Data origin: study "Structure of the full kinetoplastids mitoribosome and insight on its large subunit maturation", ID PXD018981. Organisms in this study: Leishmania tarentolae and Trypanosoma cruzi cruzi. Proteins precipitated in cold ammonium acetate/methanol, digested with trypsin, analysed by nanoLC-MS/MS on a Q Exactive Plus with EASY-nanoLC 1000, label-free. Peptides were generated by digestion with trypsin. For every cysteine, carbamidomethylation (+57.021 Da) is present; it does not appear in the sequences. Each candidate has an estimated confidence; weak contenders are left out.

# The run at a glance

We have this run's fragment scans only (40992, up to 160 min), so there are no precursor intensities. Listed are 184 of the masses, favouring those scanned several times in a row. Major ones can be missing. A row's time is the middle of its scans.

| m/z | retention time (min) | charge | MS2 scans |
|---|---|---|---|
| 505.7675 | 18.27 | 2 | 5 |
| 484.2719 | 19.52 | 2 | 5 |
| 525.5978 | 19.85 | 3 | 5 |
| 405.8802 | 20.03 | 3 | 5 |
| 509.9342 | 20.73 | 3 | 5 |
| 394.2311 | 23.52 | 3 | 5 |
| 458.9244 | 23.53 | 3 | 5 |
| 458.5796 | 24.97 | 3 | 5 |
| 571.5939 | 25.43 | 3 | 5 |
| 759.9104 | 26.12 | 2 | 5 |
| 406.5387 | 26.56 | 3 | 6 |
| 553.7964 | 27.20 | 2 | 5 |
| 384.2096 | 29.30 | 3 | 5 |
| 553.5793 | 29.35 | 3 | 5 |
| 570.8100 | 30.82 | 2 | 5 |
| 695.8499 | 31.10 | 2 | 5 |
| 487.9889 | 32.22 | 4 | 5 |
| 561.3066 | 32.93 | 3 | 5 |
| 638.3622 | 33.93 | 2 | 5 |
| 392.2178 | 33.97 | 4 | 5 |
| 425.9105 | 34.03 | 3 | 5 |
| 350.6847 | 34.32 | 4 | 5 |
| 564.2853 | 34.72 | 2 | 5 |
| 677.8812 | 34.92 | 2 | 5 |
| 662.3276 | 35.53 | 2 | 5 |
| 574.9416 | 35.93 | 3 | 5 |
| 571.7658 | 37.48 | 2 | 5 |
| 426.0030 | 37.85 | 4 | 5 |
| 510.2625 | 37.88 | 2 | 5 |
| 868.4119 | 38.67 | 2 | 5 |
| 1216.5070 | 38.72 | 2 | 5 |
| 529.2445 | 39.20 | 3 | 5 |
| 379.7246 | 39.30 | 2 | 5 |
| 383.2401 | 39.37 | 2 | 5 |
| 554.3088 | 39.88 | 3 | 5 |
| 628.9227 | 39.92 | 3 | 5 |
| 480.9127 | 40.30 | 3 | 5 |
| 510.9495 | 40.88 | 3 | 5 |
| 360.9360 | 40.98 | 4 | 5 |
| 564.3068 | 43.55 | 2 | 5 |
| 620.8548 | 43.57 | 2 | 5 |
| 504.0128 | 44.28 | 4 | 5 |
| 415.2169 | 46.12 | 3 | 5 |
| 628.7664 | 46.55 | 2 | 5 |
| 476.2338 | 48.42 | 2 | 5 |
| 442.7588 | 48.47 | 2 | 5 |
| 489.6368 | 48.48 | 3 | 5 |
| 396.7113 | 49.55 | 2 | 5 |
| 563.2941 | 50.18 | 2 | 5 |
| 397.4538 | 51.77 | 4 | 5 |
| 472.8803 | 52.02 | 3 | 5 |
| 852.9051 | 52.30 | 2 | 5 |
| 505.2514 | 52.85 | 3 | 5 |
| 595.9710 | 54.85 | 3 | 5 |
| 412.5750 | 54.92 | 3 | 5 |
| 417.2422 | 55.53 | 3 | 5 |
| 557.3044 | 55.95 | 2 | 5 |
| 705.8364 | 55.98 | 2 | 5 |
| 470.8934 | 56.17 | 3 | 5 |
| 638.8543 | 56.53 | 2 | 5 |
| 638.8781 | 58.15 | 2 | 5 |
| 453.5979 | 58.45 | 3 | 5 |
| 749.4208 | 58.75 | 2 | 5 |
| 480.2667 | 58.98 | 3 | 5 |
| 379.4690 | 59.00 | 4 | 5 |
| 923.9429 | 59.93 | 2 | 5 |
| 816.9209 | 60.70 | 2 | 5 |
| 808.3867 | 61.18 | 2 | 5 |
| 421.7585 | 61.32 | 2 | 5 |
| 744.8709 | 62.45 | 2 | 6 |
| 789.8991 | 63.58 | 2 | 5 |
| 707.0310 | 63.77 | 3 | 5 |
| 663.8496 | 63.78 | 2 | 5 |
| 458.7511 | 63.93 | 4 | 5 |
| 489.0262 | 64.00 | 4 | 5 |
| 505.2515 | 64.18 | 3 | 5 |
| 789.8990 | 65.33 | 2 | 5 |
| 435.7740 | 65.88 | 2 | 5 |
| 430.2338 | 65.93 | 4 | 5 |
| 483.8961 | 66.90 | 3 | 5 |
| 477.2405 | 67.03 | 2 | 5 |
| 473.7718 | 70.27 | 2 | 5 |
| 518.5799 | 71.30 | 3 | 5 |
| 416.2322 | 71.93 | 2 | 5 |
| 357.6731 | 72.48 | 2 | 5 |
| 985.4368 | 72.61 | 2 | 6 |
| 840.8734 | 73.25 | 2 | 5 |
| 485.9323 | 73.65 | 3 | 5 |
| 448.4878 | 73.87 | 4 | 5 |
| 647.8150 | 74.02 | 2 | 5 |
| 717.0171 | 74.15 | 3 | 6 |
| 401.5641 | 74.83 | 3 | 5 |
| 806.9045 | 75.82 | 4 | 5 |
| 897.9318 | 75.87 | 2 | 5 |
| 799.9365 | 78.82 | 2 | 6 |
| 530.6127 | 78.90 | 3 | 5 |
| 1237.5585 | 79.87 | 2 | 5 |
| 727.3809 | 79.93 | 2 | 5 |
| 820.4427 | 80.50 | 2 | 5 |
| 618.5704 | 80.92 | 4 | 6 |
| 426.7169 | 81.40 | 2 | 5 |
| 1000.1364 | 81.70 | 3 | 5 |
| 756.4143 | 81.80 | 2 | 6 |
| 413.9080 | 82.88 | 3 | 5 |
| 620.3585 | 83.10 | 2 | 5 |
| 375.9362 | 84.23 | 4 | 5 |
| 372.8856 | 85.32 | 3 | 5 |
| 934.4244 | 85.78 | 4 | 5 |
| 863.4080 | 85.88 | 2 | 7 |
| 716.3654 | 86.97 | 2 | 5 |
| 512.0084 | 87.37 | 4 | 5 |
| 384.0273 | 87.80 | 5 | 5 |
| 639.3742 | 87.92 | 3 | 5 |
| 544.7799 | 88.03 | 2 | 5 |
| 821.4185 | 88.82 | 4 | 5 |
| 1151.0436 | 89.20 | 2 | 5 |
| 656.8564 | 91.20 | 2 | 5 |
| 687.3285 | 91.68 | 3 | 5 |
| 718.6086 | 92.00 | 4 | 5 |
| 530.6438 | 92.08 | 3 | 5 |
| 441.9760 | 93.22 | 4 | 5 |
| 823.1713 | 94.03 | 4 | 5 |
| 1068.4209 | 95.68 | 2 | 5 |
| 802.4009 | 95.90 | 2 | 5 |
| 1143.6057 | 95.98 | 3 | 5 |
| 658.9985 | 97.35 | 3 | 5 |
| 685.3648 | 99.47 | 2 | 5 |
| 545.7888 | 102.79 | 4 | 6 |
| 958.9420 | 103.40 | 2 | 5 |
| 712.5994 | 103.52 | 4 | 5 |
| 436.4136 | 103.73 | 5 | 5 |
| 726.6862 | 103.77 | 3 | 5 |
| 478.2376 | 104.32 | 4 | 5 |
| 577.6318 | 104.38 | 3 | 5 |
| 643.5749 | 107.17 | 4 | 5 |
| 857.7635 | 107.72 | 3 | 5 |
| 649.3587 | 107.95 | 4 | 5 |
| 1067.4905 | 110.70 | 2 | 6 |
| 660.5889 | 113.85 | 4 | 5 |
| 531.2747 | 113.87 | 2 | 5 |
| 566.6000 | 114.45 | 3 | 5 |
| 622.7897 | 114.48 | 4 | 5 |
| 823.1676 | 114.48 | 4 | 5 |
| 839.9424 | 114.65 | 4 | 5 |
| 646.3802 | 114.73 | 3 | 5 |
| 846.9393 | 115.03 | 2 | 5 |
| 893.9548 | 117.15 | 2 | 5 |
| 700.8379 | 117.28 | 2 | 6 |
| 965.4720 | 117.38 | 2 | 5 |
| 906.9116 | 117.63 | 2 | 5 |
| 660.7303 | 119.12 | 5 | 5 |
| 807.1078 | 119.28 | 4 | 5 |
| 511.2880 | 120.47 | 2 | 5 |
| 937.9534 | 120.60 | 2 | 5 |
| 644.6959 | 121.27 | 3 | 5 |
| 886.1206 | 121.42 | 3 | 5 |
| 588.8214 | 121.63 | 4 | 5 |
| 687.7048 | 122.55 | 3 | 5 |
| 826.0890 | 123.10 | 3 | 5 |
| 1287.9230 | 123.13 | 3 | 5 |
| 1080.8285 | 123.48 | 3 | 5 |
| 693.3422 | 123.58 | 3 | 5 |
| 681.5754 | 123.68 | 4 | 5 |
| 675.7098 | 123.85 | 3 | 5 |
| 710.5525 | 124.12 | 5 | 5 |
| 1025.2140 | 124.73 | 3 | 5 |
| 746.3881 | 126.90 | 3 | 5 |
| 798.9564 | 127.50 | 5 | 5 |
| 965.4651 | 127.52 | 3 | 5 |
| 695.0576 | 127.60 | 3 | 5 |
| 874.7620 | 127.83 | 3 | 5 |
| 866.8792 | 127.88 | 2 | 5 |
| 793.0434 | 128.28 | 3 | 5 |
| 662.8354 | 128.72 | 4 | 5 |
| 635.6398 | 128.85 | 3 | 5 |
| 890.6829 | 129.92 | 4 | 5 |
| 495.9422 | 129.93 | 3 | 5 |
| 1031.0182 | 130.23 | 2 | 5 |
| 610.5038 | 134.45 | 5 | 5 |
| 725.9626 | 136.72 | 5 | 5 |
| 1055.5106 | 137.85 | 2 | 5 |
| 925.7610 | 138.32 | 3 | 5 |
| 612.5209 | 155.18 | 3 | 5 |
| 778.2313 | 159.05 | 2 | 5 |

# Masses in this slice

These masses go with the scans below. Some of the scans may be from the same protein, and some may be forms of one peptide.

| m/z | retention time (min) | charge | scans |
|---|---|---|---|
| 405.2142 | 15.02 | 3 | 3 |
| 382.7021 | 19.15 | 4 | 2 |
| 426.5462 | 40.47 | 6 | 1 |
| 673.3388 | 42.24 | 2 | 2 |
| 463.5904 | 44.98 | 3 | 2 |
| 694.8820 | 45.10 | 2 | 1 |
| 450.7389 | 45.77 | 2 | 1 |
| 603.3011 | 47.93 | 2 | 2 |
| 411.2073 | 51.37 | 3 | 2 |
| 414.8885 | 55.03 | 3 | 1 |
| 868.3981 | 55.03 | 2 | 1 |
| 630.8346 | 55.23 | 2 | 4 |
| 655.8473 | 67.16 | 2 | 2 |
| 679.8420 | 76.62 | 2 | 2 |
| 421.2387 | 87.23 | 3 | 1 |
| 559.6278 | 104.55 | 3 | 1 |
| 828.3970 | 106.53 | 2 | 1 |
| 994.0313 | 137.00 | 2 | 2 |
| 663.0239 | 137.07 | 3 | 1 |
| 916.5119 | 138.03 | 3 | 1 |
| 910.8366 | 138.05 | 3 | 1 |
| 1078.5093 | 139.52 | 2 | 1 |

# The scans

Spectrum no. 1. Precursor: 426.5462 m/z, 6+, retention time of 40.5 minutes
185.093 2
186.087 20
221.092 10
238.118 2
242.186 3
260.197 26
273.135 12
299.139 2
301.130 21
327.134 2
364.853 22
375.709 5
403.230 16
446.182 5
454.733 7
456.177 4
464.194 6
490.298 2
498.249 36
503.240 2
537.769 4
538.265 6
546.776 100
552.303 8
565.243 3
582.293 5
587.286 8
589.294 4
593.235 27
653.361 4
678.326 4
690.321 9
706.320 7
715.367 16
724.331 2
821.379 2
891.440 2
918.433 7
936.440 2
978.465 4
Possible identities: none found

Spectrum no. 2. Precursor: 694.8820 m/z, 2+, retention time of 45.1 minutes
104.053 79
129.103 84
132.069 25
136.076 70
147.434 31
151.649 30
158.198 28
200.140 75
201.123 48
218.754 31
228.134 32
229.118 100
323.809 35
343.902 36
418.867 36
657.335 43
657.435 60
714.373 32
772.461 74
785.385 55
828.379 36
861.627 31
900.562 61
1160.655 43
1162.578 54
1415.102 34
Possible identities:
1. EVMEKDAALVRK (90%)
Fragment ions: 104.053 is immonium M, 129.103 is y1-H2O, 201.123 is a2, 229.118 is b2, 657.435 is y6, 772.461 is y7, 900.562 is y8, 1160.655 is y10

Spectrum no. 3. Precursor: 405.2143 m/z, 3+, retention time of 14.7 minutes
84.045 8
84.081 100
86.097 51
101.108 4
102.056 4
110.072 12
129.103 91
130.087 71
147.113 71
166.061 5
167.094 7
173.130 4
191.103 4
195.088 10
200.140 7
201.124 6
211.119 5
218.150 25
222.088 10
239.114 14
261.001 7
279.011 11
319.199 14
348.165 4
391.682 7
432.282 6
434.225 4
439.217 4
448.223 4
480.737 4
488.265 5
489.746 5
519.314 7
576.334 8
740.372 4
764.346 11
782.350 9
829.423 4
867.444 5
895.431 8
Possible identities:
1. THRNEGSLTAK (99%)
Fragment ions: 84.045 is immonium E-H2O, 84.081 is immonium K-NH3, 86.097 is immonium L/I, 101.108 is immonium K, 102.056 is immonium E, 110.072 is immonium H, 129.103 is y1-H2O, 130.087 is y1-NH3, 147.113 is y1, 200.140 is y2-H2O, 201.124 is y2-NH3, 211.119 is a2, 218.150 is y2, 239.114 is b2, 319.199 is y3, 348.165 is b6²⁺, 391.682 is b7²⁺, 432.282 is y4, 439.217 is b8-H2O²⁺, 448.223 is b8²⁺, 488.265 is y9²⁺, 489.746 is b9-H2O²⁺, 519.314 is y5, 576.334 is y6, 764.346 is b7-H2O, 782.350 is b7, 867.444 is a8, 895.431 is b8

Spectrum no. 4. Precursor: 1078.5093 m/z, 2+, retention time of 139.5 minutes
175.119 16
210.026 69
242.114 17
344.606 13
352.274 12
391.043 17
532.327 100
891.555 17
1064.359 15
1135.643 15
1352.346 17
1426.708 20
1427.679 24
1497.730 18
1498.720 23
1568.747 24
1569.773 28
Possible identities:
1. TSAEAQAACMEDVFIPFLR (90%)
Fragment ions: 175.119 is y1, 242.114 is b3-H2O, 532.327 is y4, 891.555 is y7, 1135.643 is y9, 1426.708 is y11, 1497.730 is y12, 1568.747 is y13

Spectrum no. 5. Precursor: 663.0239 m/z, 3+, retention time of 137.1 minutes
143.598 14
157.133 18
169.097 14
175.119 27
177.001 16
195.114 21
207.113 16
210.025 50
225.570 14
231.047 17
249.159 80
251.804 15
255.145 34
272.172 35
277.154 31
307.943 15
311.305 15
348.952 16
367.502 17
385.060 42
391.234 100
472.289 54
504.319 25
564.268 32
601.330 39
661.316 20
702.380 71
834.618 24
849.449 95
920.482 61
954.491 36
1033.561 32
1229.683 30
Possible identities:
1. YLDTAPPPVIAFTESLPR (99%)
Fragment ions: 169.097 is internal AP, 175.119 is y1, 195.114 is internal PP, 249.159 is a2, 255.145 is y2-NH3, 272.172 is y2, 277.154 is b2, 391.234 is internal PPPV, 472.289 is y4, 504.319 is internal PPPVI, 564.268 is b5, 601.330 is y5, 661.316 is b6, 702.380 is y6, 849.449 is y7, 920.482 is y8, 954.491 is b9, 1033.561 is y9, 1229.683 is y11

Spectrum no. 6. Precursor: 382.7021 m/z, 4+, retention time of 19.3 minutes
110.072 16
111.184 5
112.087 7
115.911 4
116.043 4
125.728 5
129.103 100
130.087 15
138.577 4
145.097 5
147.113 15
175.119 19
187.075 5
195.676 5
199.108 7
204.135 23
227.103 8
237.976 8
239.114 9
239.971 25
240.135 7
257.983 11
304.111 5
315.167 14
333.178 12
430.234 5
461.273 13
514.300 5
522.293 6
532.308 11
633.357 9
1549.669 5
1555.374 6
Compared with scan 3, the neutral mass is about 314.16 Da heavier. The peaks in common include that scan's b2 and y1. Moved by the same mass: scan 3's y2 to 532.308 (y5 here), y3 to 633.357 (y6 here).
Possible identities:
1. THRNEGSLTAKEGK (99%)
Fragment ions: 110.072 is immonium H, 112.087 is immonium R-NH3, 129.103 is y1-H2O, 130.087 is y1-NH3, 147.113 is y1, 204.135 is y2, 239.114 is b2, 315.167 is y3-H2O, 333.178 is y3, 430.234 is internal TAKE, 461.273 is y4, 514.300 is y5-H2O, 532.308 is y5, 633.357 is y6

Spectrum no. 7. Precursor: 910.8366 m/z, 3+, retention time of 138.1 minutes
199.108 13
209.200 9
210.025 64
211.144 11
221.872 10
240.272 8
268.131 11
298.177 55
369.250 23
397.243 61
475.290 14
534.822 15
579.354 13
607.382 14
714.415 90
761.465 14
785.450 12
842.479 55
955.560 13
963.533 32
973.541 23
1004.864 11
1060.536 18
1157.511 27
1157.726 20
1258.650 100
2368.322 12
Possible identities:
1. SPLVPLPPATLAMALPTSMGAPAASQLK (90%)
Fragment ions: 199.108 is internal PT, 211.144 is internal PL, 298.177 is b3, 369.250 is a4, 397.243 is b4, 475.290 is y4, 607.382 is b6, 714.415 is y7, 785.450 is y8, 842.479 is y9, 955.560 is b10-H2O, 1060.536 is y11, 1258.650 is y13

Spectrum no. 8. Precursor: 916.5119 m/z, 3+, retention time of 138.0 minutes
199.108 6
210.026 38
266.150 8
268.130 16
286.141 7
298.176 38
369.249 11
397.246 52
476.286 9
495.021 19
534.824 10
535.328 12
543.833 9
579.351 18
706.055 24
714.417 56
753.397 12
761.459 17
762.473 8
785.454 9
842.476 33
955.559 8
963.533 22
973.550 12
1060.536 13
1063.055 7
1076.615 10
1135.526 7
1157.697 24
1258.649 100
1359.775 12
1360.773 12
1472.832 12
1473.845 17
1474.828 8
Possible identities:
1. SPLVPLPPATLAM(+15.99)ALPTSMGAPAASQLK picked at isotope +1 (90%)
Fragment ions: 199.108 is internal PT, 266.150 is internal PPA, 268.130 is internal PTS-H2O, 286.141 is internal PTS, 298.176 is b3, 369.249 is a4, 397.246 is b4, 476.286 is b5-H2O, 714.417 is y7, 785.454 is y8, 842.476 is y9, 955.559 is b10-H2O, 1157.697 is b12, 1258.649 is y13

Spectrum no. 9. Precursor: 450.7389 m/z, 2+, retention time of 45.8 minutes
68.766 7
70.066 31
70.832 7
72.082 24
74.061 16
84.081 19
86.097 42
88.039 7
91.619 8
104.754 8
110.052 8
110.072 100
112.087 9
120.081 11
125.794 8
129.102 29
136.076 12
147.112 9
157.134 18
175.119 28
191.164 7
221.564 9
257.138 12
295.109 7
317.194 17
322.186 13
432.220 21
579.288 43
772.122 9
Possible identities:
1. ALHFDAAR (95%)
Fragment ions: 86.097 is immonium L/I, 88.039 is immonium D, 110.072 is immonium H, 112.087 is immonium R-NH3, 120.081 is immonium F, 157.134 is a2, 175.119 is y1, 317.194 is y3, 322.186 is b3, 432.220 is y4, 579.288 is y5

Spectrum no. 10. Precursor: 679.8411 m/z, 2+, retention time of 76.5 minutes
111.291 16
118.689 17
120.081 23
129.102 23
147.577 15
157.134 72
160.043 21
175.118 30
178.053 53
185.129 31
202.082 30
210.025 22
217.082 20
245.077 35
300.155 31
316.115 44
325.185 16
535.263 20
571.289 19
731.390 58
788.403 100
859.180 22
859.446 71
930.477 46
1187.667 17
Possible identities:
1. ALDEAAGPVCSIR (99%)
Fragment ions: 157.134 is a2, 175.118 is y1, 185.129 is b2, 217.082 is internal DE-CO, 245.077 is internal DE, 300.155 is b3, 316.115 is internal DEA, 325.185 is internal AGPV, 535.263 is y4, 731.390 is y6, 788.403 is y7, 859.446 is y8, 930.477 is y9

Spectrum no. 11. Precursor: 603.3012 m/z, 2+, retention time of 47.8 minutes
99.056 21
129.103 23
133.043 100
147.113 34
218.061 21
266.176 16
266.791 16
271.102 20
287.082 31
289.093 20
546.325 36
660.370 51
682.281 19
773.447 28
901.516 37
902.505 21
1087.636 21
Possible identities:
1. GSCGALNSNVVK (90%)
Fragment ions: 129.103 is y1-H2O, 133.043 is immonium C(cam), 147.113 is y1, 218.061 is internal CG, 287.082 is b3-H2O, 546.325 is y5, 660.370 is y6, 773.447 is y7, 901.516 is y9

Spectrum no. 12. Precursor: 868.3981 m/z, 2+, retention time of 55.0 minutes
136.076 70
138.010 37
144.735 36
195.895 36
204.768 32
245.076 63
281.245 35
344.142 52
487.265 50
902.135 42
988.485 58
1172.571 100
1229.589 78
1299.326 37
Possible identities:
1. EDVYGPSGGSAGTAPSQR (90%)
Fragment ions: 136.076 is immonium Y, 245.076 is b2, 344.142 is b3, 487.265 is y4, 988.485 is y11, 1172.571 is y13, 1229.589 is y14

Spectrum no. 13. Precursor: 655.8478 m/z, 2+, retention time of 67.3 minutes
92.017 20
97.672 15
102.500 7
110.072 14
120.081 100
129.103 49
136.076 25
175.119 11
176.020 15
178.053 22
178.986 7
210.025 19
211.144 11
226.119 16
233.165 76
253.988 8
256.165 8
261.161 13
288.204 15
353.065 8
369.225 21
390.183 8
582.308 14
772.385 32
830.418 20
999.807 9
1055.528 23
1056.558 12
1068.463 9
Possible identities:
1. GVVPQSTAAMPPR (90%)
Fragment ions: 129.103 is a2, 175.119 is y1, 256.165 is b3, 369.225 is y3, 830.418 is y8, 1055.528 is y10

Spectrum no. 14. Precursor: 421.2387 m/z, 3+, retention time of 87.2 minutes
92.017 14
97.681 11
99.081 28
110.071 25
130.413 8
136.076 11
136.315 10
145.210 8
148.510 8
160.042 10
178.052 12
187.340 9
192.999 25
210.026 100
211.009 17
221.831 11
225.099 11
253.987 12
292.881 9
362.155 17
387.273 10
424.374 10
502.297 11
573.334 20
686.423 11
Possible identities:
1. HSHLTLADVIR (99%)
Fragment ions: 110.071 is immonium H, 225.099 is b2, 362.155 is b3, 387.273 is y3, 502.297 is y4, 573.334 is y5, 686.423 is y6

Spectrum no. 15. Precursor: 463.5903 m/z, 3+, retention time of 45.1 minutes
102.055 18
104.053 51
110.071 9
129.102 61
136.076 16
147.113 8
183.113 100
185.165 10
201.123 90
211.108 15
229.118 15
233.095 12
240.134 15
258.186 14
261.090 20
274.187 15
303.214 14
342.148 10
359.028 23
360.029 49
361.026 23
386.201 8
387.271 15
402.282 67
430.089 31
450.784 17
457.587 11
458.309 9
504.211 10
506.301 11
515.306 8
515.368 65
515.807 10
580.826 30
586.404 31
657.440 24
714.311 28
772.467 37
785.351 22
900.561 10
The same neutral mass as scan 2, at another charge and at about the same time. Shared peaks include scan 2's b2, y6, y7 and y8.
Possible identities:
1. EVMEKDAALVRK (99%)
Fragment ions: 102.055 is a1, 104.053 is immonium M, 129.102 is y1-H2O, 147.113 is y1, 201.123 is a2, 211.108 is b2-H2O, 229.118 is b2, 233.095 is internal ME-CO, 258.186 is y4²⁺, 261.090 is internal ME, 303.214 is y2, 342.148 is b3-H2O, 386.201 is internal KDAA, 402.282 is y3, 450.784 is y8²⁺, 457.587 is precursor-H2O³⁺, 504.211 is internal MEKD, 506.301 is y9-H2O²⁺, 515.306 is y9²⁺, 515.368 is y4, 515.807 is y9²⁺ isotope, 580.826 is y10²⁺, 586.404 is y5, 657.440 is y6, 714.311 is b6-H2O, 772.467 is y7, 785.351 is b7-H2O, 900.561 is y8

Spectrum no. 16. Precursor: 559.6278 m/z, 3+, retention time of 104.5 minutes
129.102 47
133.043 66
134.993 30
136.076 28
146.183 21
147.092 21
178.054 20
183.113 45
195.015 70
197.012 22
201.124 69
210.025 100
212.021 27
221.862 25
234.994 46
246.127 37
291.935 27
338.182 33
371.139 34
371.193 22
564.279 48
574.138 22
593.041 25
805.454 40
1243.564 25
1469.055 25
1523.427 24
Possible identities:
1. EVCLGDVVLKPEYR (60%)
Fragment ions: 133.043 is immonium C(cam), 136.076 is immonium Y, 201.124 is a2, 338.182 is y2, 371.139 is b3-H2O, 371.193 is internal GDVV, 564.279 is y4, 805.454 is y6

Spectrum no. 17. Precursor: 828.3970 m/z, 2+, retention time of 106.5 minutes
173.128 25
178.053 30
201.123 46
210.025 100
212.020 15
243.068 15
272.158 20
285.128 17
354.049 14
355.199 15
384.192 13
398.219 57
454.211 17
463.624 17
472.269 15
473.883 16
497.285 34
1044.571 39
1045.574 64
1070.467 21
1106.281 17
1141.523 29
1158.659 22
Possible identities:
1. SLAATAATMQQQFCK (90%)
Fragment ions: 173.128 is a2, 201.123 is b2, 272.158 is b3, 454.211 is y3, 1070.467 is y8, 1141.523 is y9

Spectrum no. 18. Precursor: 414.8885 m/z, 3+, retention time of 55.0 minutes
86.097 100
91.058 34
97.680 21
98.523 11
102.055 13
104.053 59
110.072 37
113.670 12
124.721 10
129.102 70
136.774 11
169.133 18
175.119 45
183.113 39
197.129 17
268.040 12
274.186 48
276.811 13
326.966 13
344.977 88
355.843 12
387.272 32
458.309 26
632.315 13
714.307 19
Possible identities: unassigned

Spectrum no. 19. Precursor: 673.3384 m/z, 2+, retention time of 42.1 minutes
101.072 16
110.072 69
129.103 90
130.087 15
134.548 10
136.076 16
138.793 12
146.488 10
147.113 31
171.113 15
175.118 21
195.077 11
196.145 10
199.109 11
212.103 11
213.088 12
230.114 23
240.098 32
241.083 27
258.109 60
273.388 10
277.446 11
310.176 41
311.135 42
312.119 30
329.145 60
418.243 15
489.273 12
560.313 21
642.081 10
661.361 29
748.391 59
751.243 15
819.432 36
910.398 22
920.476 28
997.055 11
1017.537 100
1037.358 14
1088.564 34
Possible identities:
1. QEAPTASTAAATAR (99%)
Fragment ions: 101.072 is a1, 171.113 is internal PT-CO, 175.118 is y1, 199.109 is internal PT, 230.114 is a2, 240.098 is b2-H2O, 241.083 is b2-NH3, 258.109 is b2, 311.135 is b3-H2O, 312.119 is b3-NH3, 329.145 is b3, 418.243 is y4, 489.273 is y5, 560.313 is y6, 661.361 is y7, 748.391 is y8, 819.432 is y9, 920.476 is y10, 1017.537 is y11, 1088.564 is y12

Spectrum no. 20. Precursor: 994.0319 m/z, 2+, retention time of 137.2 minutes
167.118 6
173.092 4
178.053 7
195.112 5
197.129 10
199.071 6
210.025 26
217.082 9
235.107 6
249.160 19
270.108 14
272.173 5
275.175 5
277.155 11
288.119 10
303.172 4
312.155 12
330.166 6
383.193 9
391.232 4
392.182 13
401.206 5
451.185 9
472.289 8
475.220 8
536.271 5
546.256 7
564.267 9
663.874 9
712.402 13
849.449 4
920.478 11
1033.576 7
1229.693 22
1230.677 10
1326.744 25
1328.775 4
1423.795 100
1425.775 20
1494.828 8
Same neutral mass as scan 5, in a different charge state and at about the same time. The peaks in common include that scan's b2, b5, y2, y4, y7, y8, y9 and y11.
Possible identities:
1. YLDTAPPPVIAFTESLPR (99%)
Fragment ions: 167.118 is internal PP-CO, 173.092 is internal TA, 195.112 is internal PP, 197.129 is internal PV, 199.071 is internal DT-H2O, 217.082 is internal DT, 249.160 is a2, 270.108 is internal DTA-H2O, 272.173 is y2, 277.155 is b2, 288.119 is internal DTA, 312.155 is internal LDT-H2O, 330.166 is internal LDT, 391.232 is internal PPPV, 392.182 is b3, 401.206 is internal LDTA, 472.289 is y4, 475.220 is b4-H2O, 536.271 is a5, 546.256 is b5-H2O, 564.267 is b5, 663.874 is y12²⁺, 712.402 is y13²⁺, 849.449 is y7, 920.478 is y8, 1033.576 is y9, 1229.693 is y11, 1326.744 is y12, 1423.795 is y13, 1494.828 is y14

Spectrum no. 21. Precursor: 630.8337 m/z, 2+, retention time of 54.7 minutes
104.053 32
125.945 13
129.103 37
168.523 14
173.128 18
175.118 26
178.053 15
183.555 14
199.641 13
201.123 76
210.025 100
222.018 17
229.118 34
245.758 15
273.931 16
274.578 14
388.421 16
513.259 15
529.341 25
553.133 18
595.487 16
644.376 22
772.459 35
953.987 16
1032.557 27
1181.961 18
Against scan 15, the neutral mass is about 128.10 Da lighter. The peaks in common include scan 15's b2. Shifted by that mass: that scan's y2 to 175.118 (y1 here), y6 to 529.341 (y5 here), y7 to 644.376 (y6 here), y8 to 772.459 (y7 here).
Possible identities:
1. EVMEKDAALVR (99%)
Fragment ions: 104.053 is immonium M, 175.118 is y1, 201.123 is a2, 229.118 is b2, 529.341 is y5, 644.376 is y6, 772.459 is y7, 1032.557 is y9

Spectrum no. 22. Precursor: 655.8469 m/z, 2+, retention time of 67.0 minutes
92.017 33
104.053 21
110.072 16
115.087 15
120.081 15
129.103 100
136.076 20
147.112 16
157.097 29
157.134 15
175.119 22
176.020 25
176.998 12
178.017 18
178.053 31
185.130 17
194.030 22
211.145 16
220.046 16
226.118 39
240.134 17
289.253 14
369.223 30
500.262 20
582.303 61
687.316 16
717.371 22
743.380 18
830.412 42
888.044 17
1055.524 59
Same precursor as scan 13 and at about the same time. Shared peaks include that scan's y1, y3, y8 and y10.
Possible identities:
1. GVVPQSTAAMPPR (99%)
Fragment ions: 104.053 is immonium M, 129.103 is a2, 157.097 is b2, 175.119 is y1, 226.118 is internal PQ, 369.223 is y3, 500.262 is y4, 743.380 is y7, 830.412 is y8, 1055.524 is y10

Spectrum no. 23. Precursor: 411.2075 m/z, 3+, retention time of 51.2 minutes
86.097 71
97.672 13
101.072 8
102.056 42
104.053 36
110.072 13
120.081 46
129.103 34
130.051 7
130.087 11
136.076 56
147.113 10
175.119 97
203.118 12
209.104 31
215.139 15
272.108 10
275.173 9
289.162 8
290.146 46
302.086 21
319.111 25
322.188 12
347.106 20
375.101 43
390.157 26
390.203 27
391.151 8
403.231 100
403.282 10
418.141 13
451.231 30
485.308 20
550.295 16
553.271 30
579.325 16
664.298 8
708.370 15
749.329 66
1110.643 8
Possible identities:
1. AHLEVEYTNR (99%)
Fragment ions: 86.097 is immonium L/I, 102.056 is immonium E, 110.072 is immonium H, 136.076 is immonium Y, 175.119 is y1, 209.104 is b2, 289.162 is y2, 322.188 is b3, 451.231 is b4, 550.295 is b5, 553.271 is y4

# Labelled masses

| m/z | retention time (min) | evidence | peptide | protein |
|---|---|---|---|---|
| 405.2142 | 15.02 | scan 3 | THRNEGSLTAK | Pentacotripeptide-repeat region of PRORP domain-containing protein (A0A640KL19) |
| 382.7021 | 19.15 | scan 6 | THRNEGSLTAKEGK | Pentacotripeptide-repeat region of PRORP domain-containing protein (A0A640KL19) |
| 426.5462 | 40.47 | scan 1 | no label | - |
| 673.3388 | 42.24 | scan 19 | QEAPTASTAAATAR | Uncharacterized protein (A0A640KCT2) |
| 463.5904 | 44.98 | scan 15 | EVMEKDAALVRK | Pentacotripeptide-repeat region of PRORP domain-containing protein (A0A640KL19) |
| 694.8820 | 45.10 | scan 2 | EVMEKDAALVRK | Pentacotripeptide-repeat region of PRORP domain-containing protein (A0A640KL19) |
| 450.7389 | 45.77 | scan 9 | ALHFDAAR | Uncharacterized protein (A0A640KCT2) |
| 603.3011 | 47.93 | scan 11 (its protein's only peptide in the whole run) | GSCGALNSNVVK | ATP synthase F1 subunit gamma protein (A0A640KHE2) (rests on one peptide) |
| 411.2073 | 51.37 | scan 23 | AHLEVEYTNR | Pentacotripeptide-repeat region of PRORP domain-containing protein (A0A640KL19) |
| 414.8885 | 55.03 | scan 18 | no label | - |
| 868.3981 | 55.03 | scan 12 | EDVYGPSGGSAGTAPSQR | Uncharacterized protein (A0A640KCT2) |
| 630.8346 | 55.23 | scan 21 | EVMEKDAALVR | Pentacotripeptide-repeat region of PRORP domain-containing protein (A0A640KL19) |
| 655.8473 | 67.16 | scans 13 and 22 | GVVPQSTAAMPPR | Uncharacterized protein (A0A640KCT2) |
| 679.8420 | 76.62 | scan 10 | ALDEAAGPVCSIR | Uncharacterized protein (A0A640KCT2) |
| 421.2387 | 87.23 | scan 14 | HSHLTLADVIR | Uncharacterized protein (A0A640KCT2) |
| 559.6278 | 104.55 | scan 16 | EVCLGDVVLKPEYR (uncertain) | Uncharacterized protein (A0A640KCT2), if the peptide is right |
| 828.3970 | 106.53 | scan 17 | SLAATAATMQQQFCK | Uncharacterized protein (A0A640KCT2) |
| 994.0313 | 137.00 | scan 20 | YLDTAPPPVIAFTESLPR | Uncharacterized protein (A0A640KCT2) |
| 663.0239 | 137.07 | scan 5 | YLDTAPPPVIAFTESLPR | Uncharacterized protein (A0A640KCT2) |
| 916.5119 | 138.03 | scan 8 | SPLVPLPPATLAM(+15.99)ALPTSMGAPAASQLK picked at isotope +1 | Uncharacterized protein (A0A640KCT2) |
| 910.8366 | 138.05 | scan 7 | SPLVPLPPATLAMALPTSMGAPAASQLK | Uncharacterized protein (A0A640KCT2) |
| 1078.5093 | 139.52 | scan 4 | TSAEAQAACMEDVFIPFLR | Uncharacterized protein (A0A640KCT2) |

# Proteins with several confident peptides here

- Scans 2, 3, 6, 15, 21 and 23: 5 peptides of Pentacotripeptide-repeat region of PRORP domain-containing protein (LtaPh_2904451, A0A640KL19). These scans cover residues 512-521, 523-534 and 551-564 of its 564 residues.
- Scans 4, 5, 7, 8, 9, 10, 12, 13, 14, 17, 19, 20 and 22: 10 peptides of Uncharacterized protein (LtaPh_0304900, A0A640KCT2). These scans cover residues 279-292, 449-477, 576-593, 791-809, 890-897, 1288-1315, 1396-1408, 1891-1903 and 2036-2050 of its 2162 residues. Scan 16 may belong here too.